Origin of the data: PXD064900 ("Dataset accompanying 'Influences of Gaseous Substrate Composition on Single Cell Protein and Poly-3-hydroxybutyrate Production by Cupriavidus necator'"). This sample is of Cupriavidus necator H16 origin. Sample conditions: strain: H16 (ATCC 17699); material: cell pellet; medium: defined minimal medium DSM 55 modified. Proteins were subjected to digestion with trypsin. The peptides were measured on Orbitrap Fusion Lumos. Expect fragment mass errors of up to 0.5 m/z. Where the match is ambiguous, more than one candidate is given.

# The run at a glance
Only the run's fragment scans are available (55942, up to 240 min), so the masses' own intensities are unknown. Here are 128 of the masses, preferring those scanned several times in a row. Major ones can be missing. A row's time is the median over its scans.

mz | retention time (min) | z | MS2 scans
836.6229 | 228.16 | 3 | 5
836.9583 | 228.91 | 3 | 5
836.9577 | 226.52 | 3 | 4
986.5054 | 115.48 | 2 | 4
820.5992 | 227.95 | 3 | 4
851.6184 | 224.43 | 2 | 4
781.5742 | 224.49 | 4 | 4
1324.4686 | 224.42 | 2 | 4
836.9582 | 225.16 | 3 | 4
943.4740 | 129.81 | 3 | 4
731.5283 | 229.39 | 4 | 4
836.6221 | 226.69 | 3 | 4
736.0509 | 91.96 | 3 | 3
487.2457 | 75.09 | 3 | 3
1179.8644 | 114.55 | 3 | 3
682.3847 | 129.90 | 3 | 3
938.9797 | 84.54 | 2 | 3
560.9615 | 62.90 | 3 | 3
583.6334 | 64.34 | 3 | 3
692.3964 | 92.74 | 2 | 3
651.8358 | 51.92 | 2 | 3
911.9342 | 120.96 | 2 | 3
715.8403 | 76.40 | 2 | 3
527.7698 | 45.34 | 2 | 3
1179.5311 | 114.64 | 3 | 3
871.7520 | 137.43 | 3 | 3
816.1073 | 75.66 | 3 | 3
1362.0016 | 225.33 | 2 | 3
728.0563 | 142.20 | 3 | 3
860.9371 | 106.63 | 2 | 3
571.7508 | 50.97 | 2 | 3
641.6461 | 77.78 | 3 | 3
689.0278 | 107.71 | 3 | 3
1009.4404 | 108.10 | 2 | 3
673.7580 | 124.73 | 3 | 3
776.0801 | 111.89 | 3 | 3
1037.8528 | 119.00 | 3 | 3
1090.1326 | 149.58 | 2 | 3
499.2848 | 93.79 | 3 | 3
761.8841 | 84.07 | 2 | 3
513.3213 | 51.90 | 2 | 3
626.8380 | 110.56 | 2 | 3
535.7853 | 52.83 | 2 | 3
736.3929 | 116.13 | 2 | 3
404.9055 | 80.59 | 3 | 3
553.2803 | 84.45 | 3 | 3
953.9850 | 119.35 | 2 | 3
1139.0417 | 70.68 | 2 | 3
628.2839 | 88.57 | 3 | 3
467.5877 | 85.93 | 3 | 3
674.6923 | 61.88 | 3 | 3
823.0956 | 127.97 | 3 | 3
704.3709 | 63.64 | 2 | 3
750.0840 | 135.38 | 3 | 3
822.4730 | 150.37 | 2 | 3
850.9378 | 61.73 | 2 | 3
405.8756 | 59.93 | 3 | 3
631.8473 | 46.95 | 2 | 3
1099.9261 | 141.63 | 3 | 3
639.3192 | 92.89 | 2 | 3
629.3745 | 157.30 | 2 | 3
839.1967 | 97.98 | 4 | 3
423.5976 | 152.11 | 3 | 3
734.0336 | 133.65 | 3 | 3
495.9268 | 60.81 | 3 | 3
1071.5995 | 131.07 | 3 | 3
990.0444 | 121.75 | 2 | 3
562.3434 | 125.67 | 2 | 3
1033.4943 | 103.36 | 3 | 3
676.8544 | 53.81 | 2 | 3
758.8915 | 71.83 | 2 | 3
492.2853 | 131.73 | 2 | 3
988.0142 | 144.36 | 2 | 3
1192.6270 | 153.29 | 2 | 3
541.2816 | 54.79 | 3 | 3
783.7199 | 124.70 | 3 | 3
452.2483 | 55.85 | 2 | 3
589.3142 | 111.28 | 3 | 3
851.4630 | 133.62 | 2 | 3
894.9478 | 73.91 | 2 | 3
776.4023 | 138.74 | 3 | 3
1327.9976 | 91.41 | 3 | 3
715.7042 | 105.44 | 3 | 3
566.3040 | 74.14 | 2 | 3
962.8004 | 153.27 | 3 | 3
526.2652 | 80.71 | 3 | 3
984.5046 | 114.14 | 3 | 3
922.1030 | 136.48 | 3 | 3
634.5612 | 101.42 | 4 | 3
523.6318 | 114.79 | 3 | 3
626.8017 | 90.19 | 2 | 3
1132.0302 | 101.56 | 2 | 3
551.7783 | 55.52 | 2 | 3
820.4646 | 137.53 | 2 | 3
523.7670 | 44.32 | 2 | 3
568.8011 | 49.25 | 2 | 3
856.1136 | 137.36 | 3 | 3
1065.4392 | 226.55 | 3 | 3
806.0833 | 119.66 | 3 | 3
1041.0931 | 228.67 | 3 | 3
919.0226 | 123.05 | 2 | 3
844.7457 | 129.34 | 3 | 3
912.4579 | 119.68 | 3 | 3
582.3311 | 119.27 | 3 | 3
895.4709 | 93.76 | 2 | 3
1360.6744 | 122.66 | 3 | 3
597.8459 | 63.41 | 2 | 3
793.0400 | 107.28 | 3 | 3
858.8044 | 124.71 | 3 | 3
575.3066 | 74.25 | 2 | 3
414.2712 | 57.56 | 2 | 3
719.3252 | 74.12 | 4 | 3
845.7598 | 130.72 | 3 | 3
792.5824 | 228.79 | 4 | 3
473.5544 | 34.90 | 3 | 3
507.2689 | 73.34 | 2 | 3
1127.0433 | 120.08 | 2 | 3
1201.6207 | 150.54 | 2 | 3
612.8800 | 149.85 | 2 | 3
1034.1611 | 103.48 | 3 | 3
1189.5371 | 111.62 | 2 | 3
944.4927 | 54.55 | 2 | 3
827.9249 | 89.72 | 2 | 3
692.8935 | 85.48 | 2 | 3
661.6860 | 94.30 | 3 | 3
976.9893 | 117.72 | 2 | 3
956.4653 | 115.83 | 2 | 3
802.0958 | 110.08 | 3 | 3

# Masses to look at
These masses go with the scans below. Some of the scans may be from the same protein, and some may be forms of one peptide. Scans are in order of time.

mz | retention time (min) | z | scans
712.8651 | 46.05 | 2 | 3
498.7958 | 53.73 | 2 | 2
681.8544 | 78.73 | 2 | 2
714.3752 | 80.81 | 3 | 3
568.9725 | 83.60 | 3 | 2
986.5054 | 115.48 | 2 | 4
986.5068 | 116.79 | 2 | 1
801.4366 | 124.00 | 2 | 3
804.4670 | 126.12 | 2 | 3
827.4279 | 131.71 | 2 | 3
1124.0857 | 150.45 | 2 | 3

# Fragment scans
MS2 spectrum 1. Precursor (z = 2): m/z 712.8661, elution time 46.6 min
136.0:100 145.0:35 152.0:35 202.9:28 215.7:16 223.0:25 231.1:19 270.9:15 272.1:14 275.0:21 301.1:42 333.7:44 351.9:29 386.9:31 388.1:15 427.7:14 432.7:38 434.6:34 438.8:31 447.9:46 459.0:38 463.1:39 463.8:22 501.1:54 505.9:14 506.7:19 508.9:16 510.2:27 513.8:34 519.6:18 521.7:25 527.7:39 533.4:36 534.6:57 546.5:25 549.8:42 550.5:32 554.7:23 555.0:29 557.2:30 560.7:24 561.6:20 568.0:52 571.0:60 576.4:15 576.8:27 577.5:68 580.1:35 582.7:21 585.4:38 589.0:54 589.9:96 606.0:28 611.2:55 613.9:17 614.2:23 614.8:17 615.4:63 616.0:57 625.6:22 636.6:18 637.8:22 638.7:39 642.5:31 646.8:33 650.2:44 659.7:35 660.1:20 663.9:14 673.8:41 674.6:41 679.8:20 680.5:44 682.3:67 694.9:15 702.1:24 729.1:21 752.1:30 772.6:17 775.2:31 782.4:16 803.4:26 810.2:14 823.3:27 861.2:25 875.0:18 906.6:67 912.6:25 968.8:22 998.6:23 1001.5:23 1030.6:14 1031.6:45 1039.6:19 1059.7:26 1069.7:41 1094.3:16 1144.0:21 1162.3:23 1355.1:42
Assigned peaks:
- 615.4: y6
- 823.3: y8
- 463.1: y9++
- 576.4: y11++
- 202.9: b2
- 501.1: b5
Sequences that fit:
  SDALNTAHAQVAAR (moderate, 65%)
Protein: Non-ribosomal peptide synthetase (E6A55_27695, A0AAE5ZJE7), if the peptide is right

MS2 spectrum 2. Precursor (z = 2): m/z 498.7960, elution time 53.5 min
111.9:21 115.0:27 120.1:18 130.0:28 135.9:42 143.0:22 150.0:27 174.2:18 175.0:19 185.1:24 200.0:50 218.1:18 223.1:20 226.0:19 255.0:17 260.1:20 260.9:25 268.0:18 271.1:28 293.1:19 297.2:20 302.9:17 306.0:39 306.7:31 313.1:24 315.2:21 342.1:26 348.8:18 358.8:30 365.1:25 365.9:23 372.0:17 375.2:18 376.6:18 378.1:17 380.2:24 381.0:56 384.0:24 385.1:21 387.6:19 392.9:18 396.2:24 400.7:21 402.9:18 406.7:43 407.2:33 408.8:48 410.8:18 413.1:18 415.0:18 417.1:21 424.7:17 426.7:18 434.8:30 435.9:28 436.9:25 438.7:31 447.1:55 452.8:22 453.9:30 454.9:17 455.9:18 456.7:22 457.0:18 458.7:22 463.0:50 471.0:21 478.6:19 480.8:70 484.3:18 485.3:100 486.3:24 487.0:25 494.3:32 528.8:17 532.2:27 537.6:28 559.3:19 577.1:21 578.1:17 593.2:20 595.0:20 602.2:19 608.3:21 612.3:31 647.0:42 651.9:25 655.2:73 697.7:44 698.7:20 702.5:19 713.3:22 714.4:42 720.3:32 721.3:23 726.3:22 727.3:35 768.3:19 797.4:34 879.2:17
Assigned peaks:
- 260.1: y2
- 485.3: y4
- 655.2: y6
- 726.3: y7
- 797.4: y8
- 143.0: b2
- 200.0: b3
- 271.1: b4
- 342.1: b5
- 413.1: b6
- 115.0: a2
- 486.3: y4 M+1
Sequences that fit:
  AAGAAAVPQLK (very high, 99%)
Protein: Non-ribosomal peptide synthetase (E6A55_27695, A0AAE5ZJE7)

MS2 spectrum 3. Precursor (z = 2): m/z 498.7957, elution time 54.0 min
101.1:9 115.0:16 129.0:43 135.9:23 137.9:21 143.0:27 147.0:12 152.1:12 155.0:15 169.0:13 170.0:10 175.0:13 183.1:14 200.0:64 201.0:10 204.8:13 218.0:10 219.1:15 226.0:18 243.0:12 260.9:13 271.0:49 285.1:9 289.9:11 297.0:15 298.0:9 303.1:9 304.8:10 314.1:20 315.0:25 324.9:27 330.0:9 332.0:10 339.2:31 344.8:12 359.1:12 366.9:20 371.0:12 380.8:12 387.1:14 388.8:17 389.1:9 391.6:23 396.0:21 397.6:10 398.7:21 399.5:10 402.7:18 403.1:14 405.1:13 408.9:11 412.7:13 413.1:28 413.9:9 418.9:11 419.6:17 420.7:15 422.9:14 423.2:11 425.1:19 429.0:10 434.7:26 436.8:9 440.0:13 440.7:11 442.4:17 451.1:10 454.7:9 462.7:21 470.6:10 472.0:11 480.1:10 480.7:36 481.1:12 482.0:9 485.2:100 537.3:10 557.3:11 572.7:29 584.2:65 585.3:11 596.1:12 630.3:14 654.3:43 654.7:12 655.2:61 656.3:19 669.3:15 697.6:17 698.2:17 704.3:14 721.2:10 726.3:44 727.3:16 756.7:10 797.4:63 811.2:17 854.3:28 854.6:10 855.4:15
The same precursor as scan 2. The peaks in common include scan 2's b2, b3, b4, b6, y4, y6, y7 and y8.
Assigned peaks:
- 147.0: y1
- 485.2: y4
- 584.2: y5
- 655.2: y6
- 726.3: y7
- 797.4: y8
- 143.0: b2
- 200.0: b3
- 271.0: b4
- 413.1: b6
- 129.0: y1-H2O
- 115.0: a2
- 585.3: y5 M+1
- 656.3: y6 M+1
- 727.3: y7 M+1
Sequences that fit:
  AAGAAAVPQLK (very high, 99%)
Protein: Non-ribosomal peptide synthetase (E6A55_27695, A0AAE5ZJE7)

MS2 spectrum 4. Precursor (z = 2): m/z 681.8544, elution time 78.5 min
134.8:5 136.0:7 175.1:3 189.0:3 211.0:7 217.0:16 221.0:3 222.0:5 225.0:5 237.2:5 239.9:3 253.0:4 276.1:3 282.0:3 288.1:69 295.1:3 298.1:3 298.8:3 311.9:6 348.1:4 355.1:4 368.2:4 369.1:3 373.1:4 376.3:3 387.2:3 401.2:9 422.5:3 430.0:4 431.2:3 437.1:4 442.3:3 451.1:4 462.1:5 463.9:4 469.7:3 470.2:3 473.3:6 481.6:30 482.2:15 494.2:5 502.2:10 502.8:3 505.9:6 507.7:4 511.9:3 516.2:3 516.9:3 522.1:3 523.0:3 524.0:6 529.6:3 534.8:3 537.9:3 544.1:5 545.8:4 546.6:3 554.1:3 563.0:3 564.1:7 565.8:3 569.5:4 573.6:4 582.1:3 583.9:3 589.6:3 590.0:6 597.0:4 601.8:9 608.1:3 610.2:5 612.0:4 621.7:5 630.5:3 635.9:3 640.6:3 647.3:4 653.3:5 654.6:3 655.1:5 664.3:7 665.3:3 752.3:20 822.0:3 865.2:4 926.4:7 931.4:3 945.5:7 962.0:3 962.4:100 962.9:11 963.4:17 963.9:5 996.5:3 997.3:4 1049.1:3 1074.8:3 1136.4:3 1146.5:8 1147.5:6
Assigned peaks:
- 175.1: y1
- 431.2: y3
- 502.2: y4
- 665.3: y5
- 752.3: y6
- 962.4: y8
- 481.6: y8++
- 1146.5: y10
- 217.0: b2
- 288.1: b3
- 401.2: b4
- 189.0: a2
- 470.2: a5
- 136.0: Y immonium
- 1147.5: y10 M+1
Sequences that fit:
  SEALPLSYAQQR (very high, 99%)
Protein: Non-ribosomal peptide synthetase (E6A55_27695, A0AAE5ZJE7)

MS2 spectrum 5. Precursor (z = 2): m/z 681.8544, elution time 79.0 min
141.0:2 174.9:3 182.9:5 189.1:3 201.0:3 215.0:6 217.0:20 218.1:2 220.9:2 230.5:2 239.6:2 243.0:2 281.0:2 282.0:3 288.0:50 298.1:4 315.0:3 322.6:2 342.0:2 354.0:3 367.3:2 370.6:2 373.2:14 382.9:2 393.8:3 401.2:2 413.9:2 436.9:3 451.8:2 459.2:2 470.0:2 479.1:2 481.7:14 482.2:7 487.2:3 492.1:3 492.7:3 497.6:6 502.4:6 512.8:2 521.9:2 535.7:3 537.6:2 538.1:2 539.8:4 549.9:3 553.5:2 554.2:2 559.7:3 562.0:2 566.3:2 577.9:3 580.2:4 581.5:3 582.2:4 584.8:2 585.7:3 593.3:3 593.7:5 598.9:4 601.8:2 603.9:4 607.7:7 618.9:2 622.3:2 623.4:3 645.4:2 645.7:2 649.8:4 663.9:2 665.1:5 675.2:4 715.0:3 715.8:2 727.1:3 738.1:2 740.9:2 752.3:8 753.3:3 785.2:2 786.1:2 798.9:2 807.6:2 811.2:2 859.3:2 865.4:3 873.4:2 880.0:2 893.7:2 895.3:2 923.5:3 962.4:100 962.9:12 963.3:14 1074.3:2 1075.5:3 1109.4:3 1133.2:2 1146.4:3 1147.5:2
The same precursor as scan 4. Shared peaks include scan 4's b3, b4, y1, y4, y5, y6, y8 and y8++.
Assigned peaks:
- 174.9: y1
- 502.4: y4
- 665.1: y5
- 752.3: y6
- 865.4: y7
- 962.4: y8
- 481.7: y8++
- 1075.5: y9
- 217.0: b2
- 288.0: b3
- 401.2: b4
- 593.3: b6-H2O
- 189.1: a2
- 373.2: a4
- 753.3: y6 M+1
Sequences that fit:
  SEALPLSYAQQR (very high, 99%)
Protein: Non-ribosomal peptide synthetase (E6A55_27695, A0AAE5ZJE7)

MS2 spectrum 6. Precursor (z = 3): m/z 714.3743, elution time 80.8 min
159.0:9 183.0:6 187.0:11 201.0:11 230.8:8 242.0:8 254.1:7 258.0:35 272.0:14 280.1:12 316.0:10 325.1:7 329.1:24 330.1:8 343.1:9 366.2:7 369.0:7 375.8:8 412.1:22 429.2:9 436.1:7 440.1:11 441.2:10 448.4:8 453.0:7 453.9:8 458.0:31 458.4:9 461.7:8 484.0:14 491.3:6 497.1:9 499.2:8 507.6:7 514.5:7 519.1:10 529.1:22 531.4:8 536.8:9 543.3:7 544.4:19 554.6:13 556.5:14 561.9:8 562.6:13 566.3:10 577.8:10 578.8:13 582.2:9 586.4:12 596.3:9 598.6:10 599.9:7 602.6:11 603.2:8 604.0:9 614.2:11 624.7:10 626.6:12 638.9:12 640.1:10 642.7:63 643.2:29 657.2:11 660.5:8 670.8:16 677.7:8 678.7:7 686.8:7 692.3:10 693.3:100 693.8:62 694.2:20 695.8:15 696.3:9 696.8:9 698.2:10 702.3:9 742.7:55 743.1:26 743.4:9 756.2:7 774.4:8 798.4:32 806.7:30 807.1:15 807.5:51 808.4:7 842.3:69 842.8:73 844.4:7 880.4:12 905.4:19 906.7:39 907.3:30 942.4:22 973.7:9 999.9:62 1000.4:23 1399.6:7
Assigned peaks:
- 499.2: y5
- 461.7: y9++
- 578.8: y11++
- 614.2: y12++
- 642.7: y13++
- 693.3: y14++
- 742.7: y15++
- 806.7: y16++
- 842.8: y17++
- 906.7: y18++
- 942.4: y19++
- 999.9: y20++
- 258.0: b3
- 329.1: b4
- 458.0: b5
- 529.1: b6
- 657.2: b7
- 756.2: b8
- 905.4: y9-NH3
- 440.1: b5-H2O
- 429.2: y13+++ or b9++
Sequences that fit:
  AADAEAQVTGAYAPIGRPVGAR (very high, 99%)
Protein: Non-ribosomal peptide synthetase (E6A55_27695, A0AAE5ZJE7)

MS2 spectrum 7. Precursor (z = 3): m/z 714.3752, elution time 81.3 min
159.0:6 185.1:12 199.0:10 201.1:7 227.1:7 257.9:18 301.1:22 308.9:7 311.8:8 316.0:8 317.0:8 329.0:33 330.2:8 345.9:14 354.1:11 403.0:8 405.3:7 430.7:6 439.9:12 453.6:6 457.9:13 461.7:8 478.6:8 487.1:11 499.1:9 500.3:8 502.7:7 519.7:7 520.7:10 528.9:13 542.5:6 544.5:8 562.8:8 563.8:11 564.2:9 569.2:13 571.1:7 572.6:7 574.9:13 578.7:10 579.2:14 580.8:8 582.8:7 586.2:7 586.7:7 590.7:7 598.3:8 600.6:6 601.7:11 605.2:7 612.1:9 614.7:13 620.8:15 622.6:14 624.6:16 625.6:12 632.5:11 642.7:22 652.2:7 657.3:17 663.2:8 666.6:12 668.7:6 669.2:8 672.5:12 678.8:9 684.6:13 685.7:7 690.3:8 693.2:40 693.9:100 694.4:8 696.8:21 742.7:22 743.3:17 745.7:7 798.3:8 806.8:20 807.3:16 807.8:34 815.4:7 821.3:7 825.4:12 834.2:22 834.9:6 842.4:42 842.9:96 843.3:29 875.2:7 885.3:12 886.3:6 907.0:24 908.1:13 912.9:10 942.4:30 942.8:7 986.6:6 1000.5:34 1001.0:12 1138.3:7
Same precursor as scan 6. Recurring here: scan 6's y9++, y11++, y13++, y15++, y16++, y17++, y18++ and y19++.
Assigned peaks:
- 499.1: y5
- 825.4: y8
- 461.7: y9++
- 579.2: y11++
- 614.7: y12++
- 642.7: y13++
- 693.9: y14++
- 742.7: y15++
- 806.8: y16++
- 842.9: y17++
- 907.0: y18++
- 942.4: y19++
- 1000.5: y20++
- 257.9: b3
- 329.0: b4
- 657.3: b7
- 574.9: b12++
- 457.9: b5 or b10++
Sequences that fit:
  AADAEAQVTGAYAPIGRPVGAR (very high, 99%)
Protein: Non-ribosomal peptide synthetase (E6A55_27695, A0AAE5ZJE7)

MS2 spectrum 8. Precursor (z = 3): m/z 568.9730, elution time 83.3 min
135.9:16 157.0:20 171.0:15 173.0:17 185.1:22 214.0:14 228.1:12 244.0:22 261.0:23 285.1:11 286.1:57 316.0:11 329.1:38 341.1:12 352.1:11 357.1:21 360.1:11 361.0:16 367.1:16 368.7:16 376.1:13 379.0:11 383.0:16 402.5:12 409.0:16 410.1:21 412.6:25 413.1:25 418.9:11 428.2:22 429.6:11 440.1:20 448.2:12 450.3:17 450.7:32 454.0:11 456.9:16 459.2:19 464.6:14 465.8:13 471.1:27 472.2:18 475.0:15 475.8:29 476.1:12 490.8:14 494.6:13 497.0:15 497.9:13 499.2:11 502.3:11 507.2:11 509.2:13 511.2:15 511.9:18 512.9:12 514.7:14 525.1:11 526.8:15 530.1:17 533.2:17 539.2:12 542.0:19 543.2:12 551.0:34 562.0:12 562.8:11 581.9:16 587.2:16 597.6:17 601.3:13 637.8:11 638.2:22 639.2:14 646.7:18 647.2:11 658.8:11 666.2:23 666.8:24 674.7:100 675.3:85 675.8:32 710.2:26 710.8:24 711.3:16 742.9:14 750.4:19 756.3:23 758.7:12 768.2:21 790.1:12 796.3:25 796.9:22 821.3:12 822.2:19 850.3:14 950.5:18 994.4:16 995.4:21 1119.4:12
Assigned peaks:
- 428.2: y3
- 526.8: y9++
- 674.7: y13++
- 450.7: y13+++
- 768.2: y15++
- 171.0: b2
- 286.1: b3
- 357.1: b4
- 511.2: b6
- 994.4: b11
- 581.9: b13++
Sequences that fit:
  LGDAPGAALDLPADRPR (very high, 99%)
Protein: Non-ribosomal peptide synthetase (E6A55_27695, A0AAE5ZJE7)

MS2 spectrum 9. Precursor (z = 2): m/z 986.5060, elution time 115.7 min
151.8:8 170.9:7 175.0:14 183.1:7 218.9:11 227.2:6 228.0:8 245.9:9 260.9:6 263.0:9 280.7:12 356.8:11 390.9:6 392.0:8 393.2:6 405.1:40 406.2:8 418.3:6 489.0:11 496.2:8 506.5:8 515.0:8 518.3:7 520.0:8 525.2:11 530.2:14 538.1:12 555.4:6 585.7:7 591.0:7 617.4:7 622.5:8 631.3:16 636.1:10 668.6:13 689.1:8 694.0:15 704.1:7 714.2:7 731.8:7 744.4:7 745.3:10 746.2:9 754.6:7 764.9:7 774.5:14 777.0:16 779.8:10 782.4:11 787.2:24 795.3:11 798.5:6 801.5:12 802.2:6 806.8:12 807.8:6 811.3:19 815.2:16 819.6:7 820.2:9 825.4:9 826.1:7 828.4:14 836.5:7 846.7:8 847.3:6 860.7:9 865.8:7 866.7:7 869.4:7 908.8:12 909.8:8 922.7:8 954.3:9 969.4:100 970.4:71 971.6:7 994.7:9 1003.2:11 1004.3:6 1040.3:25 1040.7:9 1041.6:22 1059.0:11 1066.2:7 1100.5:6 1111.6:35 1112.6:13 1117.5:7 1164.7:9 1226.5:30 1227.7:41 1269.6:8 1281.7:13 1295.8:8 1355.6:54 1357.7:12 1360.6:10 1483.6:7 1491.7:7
Assigned peaks:
- 175.0: y1
- 405.1: y3
- 518.3: y4
- 631.3: y5
- 744.4: y6
- 969.4: y8
- 1111.6: y10
- 1226.5: y11
- 1355.6: y12
- 1483.6: y13
- 227.2: b2
- 489.0: b4
- 746.2: b6
- 1003.2: b9
- 1100.5: b10
- 406.2: y3 M+1
- 970.4: y8 M+1
- 1004.3: b9 M+1
- 1112.6: y10 M+1
Sequences that fit:
  LLDM(ox)QEDAAPQLLLTER (very high, 99%)
Protein: Non-ribosomal peptide synthetase (E6A55_27695, A0AAE5ZJE7)

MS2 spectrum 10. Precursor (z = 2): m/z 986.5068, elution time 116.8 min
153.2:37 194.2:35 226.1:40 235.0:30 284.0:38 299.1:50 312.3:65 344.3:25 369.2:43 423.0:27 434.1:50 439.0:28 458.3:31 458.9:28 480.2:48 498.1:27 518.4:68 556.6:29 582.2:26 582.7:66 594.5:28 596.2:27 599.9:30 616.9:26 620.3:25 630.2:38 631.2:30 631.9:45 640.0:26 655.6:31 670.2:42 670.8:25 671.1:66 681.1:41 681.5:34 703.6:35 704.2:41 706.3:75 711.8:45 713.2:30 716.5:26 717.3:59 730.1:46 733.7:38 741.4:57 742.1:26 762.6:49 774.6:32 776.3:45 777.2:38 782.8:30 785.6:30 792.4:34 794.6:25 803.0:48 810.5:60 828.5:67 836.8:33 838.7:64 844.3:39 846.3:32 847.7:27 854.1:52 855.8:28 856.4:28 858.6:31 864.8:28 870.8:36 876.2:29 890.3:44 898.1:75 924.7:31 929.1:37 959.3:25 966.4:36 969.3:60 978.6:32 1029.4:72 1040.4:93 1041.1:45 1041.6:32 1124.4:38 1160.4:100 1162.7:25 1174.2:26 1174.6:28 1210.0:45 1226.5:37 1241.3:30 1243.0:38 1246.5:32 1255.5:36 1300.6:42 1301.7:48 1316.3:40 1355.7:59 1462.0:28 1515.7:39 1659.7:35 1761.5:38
The same precursor as scan 9. Recurring here: scan 9's y4, y8, y11 and y12.
Assigned peaks:
- 518.4: y4
- 969.3: y8
- 1040.4: y9
- 556.6: y10++
- 1226.5: y11
- 1355.7: y12
Sequences that fit:
  LLDM(ox)QEDAAPQLLLTER (high, 90%)
Protein: Non-ribosomal peptide synthetase (E6A55_27695, A0AAE5ZJE7)

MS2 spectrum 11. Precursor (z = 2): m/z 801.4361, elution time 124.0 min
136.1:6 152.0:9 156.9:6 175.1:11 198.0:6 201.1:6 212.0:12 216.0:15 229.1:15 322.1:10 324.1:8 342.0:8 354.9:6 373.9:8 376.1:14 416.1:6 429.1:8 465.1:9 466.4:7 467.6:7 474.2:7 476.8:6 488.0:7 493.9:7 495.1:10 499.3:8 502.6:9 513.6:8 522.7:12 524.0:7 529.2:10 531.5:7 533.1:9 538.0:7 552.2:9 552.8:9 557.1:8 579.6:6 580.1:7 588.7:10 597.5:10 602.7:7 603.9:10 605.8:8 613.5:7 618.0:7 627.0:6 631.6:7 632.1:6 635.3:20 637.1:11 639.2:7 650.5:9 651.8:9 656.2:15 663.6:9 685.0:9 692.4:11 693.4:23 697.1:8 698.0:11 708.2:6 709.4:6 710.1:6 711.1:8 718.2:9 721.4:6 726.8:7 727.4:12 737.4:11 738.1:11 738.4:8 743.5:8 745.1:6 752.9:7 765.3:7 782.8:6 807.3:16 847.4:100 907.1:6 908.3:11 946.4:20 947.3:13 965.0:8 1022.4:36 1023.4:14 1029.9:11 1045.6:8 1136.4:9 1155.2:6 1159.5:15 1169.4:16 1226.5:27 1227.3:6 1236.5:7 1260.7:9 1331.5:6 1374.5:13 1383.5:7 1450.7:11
Assigned peaks:
- 175.1: y1
- 322.1: y2
- 635.3: y5
- 847.4: y7
- 946.4: y8
- 1045.6: y9
- 1159.5: y10
- 1260.7: y11
- 1374.5: y12
- 342.0: b4
- 557.1: b6
- 656.2: b7
- 156.9: y1-H2O
- 324.1: b4-H2O
- 639.2: b7-NH3
- 737.4: b8-H2O
- 529.2: a6
- 947.3: y8 M+1
Sequences that fit:
  GGINTNVVPDLVTFR (very high, 99%)
Protein: M20/M25/M40 family metallo-hydrolase (H16_A3588, Q0K5S5)

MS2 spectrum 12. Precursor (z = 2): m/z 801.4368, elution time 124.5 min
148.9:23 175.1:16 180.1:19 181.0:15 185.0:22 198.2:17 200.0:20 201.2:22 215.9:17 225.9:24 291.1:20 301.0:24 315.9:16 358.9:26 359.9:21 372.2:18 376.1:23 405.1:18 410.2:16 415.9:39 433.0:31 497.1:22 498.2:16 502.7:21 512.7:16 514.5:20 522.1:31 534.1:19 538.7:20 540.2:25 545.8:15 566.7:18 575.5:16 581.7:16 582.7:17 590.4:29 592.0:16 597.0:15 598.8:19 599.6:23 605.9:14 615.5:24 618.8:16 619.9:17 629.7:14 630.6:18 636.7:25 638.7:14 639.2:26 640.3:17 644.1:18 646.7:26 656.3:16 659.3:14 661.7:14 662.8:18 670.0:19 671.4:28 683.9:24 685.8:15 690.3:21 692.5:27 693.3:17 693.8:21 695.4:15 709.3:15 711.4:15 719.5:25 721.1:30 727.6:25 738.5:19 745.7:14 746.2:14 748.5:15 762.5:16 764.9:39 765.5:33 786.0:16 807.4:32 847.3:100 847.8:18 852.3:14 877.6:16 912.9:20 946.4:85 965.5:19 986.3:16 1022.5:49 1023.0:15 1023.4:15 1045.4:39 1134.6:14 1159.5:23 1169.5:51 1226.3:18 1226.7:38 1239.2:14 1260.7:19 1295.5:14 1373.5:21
Same precursor as scan 11. Shared peaks include scan 11's b7, y1, y7, y8, y9, y10 and y11.
Assigned peaks:
- 175.1: y1
- 522.1: y4
- 847.3: y7
- 946.4: y8
- 1045.4: y9
- 1159.5: y10
- 1260.7: y11
- 656.3: b7
- 852.3: b9
- 405.1: y3-H2O
- 540.2: b6-NH3
- 639.2: b7-NH3
- 200.0: a3
Sequences that fit:
  GGINTNVVPDLVTFR (very high, 99%)
Protein: M20/M25/M40 family metallo-hydrolase (H16_A3588, Q0K5S5)

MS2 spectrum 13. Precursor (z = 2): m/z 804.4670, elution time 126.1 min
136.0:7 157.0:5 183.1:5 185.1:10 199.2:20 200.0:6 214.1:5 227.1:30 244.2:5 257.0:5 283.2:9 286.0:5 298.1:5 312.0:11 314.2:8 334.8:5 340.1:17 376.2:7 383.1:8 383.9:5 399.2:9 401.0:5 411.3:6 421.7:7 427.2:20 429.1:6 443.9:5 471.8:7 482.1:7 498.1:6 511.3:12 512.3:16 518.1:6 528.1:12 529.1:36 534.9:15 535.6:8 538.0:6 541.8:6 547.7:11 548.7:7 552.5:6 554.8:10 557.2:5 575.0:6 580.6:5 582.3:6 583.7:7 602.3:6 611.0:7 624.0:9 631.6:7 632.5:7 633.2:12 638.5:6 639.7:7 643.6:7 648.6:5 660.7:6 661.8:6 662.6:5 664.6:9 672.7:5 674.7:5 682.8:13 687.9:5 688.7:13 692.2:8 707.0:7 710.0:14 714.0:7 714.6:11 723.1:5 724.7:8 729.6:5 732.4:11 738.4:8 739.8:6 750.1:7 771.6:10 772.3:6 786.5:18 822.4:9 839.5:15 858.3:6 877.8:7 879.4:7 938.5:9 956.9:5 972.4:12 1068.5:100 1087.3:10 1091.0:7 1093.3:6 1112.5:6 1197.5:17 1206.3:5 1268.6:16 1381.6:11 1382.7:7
Assigned peaks:
- 529.1: y5
- 858.3: y8
- 1068.5: y10
- 534.9: y10++
- 1197.5: y11
- 1268.6: y12
- 1381.6: y13
- 227.1: b2
- 340.1: b3
- 411.3: b4
- 511.3: y5-H2O
- 732.4: b7-H2O
- 199.2: a2
- 312.0: a3
- 383.1: a4
- 512.3: a5
- 938.5: a9
- 1382.7: y13 M+1
Sequences that fit:
  IILAEPLSELPGVEK (very high, 99%)
Protein: M20/M25/M40 family metallo-hydrolase (H16_A3588, Q0K5S5)

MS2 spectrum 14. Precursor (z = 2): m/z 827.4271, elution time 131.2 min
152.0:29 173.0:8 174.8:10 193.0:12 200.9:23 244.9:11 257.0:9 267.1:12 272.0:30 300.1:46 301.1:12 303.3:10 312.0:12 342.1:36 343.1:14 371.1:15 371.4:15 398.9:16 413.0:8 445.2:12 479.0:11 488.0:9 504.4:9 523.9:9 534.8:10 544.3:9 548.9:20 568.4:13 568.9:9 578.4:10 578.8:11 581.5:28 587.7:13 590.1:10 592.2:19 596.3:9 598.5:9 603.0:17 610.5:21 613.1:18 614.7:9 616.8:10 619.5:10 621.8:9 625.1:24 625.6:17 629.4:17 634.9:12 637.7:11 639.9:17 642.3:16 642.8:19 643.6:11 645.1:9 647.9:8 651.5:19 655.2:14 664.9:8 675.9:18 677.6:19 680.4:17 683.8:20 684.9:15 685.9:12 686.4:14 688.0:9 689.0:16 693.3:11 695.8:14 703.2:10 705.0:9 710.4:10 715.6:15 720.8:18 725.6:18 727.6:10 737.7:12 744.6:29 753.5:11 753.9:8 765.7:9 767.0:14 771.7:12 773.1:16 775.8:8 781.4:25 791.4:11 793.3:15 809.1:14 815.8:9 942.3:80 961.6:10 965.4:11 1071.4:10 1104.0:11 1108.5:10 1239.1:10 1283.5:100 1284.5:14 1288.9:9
Assigned peaks:
- 942.3: y8
- 1071.4: y9
- 1283.5: y11
- 642.3: y11++
- 200.9: b2
- 300.1: b3
- 371.1: b4
- 809.1: b8
- 173.0: a2
- 272.0: y2 or a3
- 1284.5: y11 M+1
Sequences that fit:
  AEVAPDEPFAELLPR (very high, 99%)
Protein: Non-ribosomal peptide synthetase (E6A55_27695, A0AAE5ZJE7)

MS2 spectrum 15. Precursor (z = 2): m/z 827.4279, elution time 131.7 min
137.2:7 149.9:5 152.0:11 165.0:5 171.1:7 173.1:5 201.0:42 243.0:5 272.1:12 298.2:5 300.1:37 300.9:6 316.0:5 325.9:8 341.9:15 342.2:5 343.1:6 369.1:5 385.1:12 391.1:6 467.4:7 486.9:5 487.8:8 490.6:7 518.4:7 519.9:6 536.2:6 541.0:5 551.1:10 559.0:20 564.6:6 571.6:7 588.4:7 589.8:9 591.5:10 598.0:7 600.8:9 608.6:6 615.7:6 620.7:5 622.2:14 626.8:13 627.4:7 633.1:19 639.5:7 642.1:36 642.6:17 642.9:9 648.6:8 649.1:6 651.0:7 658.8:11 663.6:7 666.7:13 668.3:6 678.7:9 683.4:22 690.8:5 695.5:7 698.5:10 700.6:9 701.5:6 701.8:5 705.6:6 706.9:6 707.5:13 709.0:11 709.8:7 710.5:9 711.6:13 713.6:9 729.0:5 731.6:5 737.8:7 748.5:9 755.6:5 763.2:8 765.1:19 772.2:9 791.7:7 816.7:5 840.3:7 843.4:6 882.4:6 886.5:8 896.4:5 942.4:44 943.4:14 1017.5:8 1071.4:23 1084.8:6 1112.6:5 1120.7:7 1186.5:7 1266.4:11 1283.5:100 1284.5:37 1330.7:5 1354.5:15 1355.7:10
The same precursor as scan 14. Shared peaks include scan 14's b2, b3, y8, y9, y11 and y11++.
Assigned peaks:
- 272.1: y2
- 385.1: y3
- 698.5: y6
- 942.4: y8
- 1071.4: y9
- 536.2: y9++
- 1186.5: y10
- 1283.5: y11
- 642.1: y11++
- 1354.5: y12
- 201.0: b2
- 300.1: b3
- 1266.4: y11-NH3
- 173.1: a2
- 943.4: y8 M+1
- 1284.5: y11 M+1
- 1355.7: y12 M+1
Sequences that fit:
  AEVAPDEPFAELLPR (very high, 99%)
Protein: Non-ribosomal peptide synthetase (E6A55_27695, A0AAE5ZJE7)

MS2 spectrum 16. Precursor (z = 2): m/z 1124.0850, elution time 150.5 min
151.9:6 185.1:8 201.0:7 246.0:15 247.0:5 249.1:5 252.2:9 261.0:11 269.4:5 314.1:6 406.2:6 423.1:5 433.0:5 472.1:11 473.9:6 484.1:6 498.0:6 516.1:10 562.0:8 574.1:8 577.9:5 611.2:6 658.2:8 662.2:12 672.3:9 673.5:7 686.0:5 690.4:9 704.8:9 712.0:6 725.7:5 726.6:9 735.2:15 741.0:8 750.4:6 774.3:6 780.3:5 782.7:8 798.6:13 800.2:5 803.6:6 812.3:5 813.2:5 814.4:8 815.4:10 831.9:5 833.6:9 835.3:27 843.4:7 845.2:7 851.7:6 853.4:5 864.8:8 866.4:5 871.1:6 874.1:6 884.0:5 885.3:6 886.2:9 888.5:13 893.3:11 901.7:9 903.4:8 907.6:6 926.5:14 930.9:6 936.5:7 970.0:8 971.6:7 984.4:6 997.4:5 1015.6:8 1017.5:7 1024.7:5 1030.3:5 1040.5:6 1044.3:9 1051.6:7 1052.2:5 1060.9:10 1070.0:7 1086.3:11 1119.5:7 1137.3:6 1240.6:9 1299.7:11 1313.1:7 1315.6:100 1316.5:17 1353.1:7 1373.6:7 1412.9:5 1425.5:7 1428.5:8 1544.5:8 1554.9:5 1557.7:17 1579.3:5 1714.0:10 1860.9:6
Assigned peaks:
- 246.0: y2
- 835.3: y7
- 1119.5: y10
- 1315.6: y12
- 658.2: y12++
- 1428.5: y13
- 1557.7: y14
- 1714.0: y16
- 1860.9: y17
- 930.9: y17++
- 201.0: b2
- 690.4: b7
- 516.1: b5-H2O
- 672.3: b7-H2O
- 662.2: a7
- 1316.5: y12 M+1
Sequences that fit:
  AESVFGVEIPVQGVPLYTDAR (high, 90%)
Protein: M20/M25/M40 family metallo-hydrolase (H16_A3588, Q0K5S5)

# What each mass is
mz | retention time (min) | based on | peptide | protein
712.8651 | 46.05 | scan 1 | SDALNTAHAQVAAR (uncertain) | Non-ribosomal peptide synthetase (A0AAE5ZJE7), if the peptide is right
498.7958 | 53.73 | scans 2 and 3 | AAGAAAVPQLK | Non-ribosomal peptide synthetase (A0AAE5ZJE7)
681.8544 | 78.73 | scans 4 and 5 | SEALPLSYAQQR | Non-ribosomal peptide synthetase (A0AAE5ZJE7)
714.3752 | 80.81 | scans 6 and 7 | AADAEAQVTGAYAPIGRPVGAR | Non-ribosomal peptide synthetase (A0AAE5ZJE7)
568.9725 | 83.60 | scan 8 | LGDAPGAALDLPADRPR | Non-ribosomal peptide synthetase (A0AAE5ZJE7)
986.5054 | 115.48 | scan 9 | LLDM(ox)QEDAAPQLLLTER | Non-ribosomal peptide synthetase (A0AAE5ZJE7)
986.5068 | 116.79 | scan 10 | LLDM(ox)QEDAAPQLLLTER | Non-ribosomal peptide synthetase (A0AAE5ZJE7)
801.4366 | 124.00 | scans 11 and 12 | GGINTNVVPDLVTFR | M20/M25/M40 family metallo-hydrolase (Q0K5S5)
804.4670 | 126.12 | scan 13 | IILAEPLSELPGVEK | M20/M25/M40 family metallo-hydrolase (Q0K5S5)
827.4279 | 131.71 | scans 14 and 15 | AEVAPDEPFAELLPR | Non-ribosomal peptide synthetase (A0AAE5ZJE7)
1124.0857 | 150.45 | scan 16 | AESVFGVEIPVQGVPLYTDAR | M20/M25/M40 family metallo-hydrolase (Q0K5S5)

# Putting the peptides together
- Scans 2, 3, 4, 5, 6, 7, 8, 9, 10, 14 and 15: 6 peptides of Non-ribosomal peptide synthetase (E6A55_27695, A0AAE5ZJE7). These scans cover residues 72-83, 266-282, 366-380, 423-433, 618-634 and 835-856 of its 2031 residues. Scan 1 may belong here too.
- Scans 11, 12, 13 and 16: 3 peptides of M20/M25/M40 family metallo-hydrolase (H16_A3588, Q0K5S5). These scans cover residues 274-288, 327-341 and 350-370 of its 422 residues.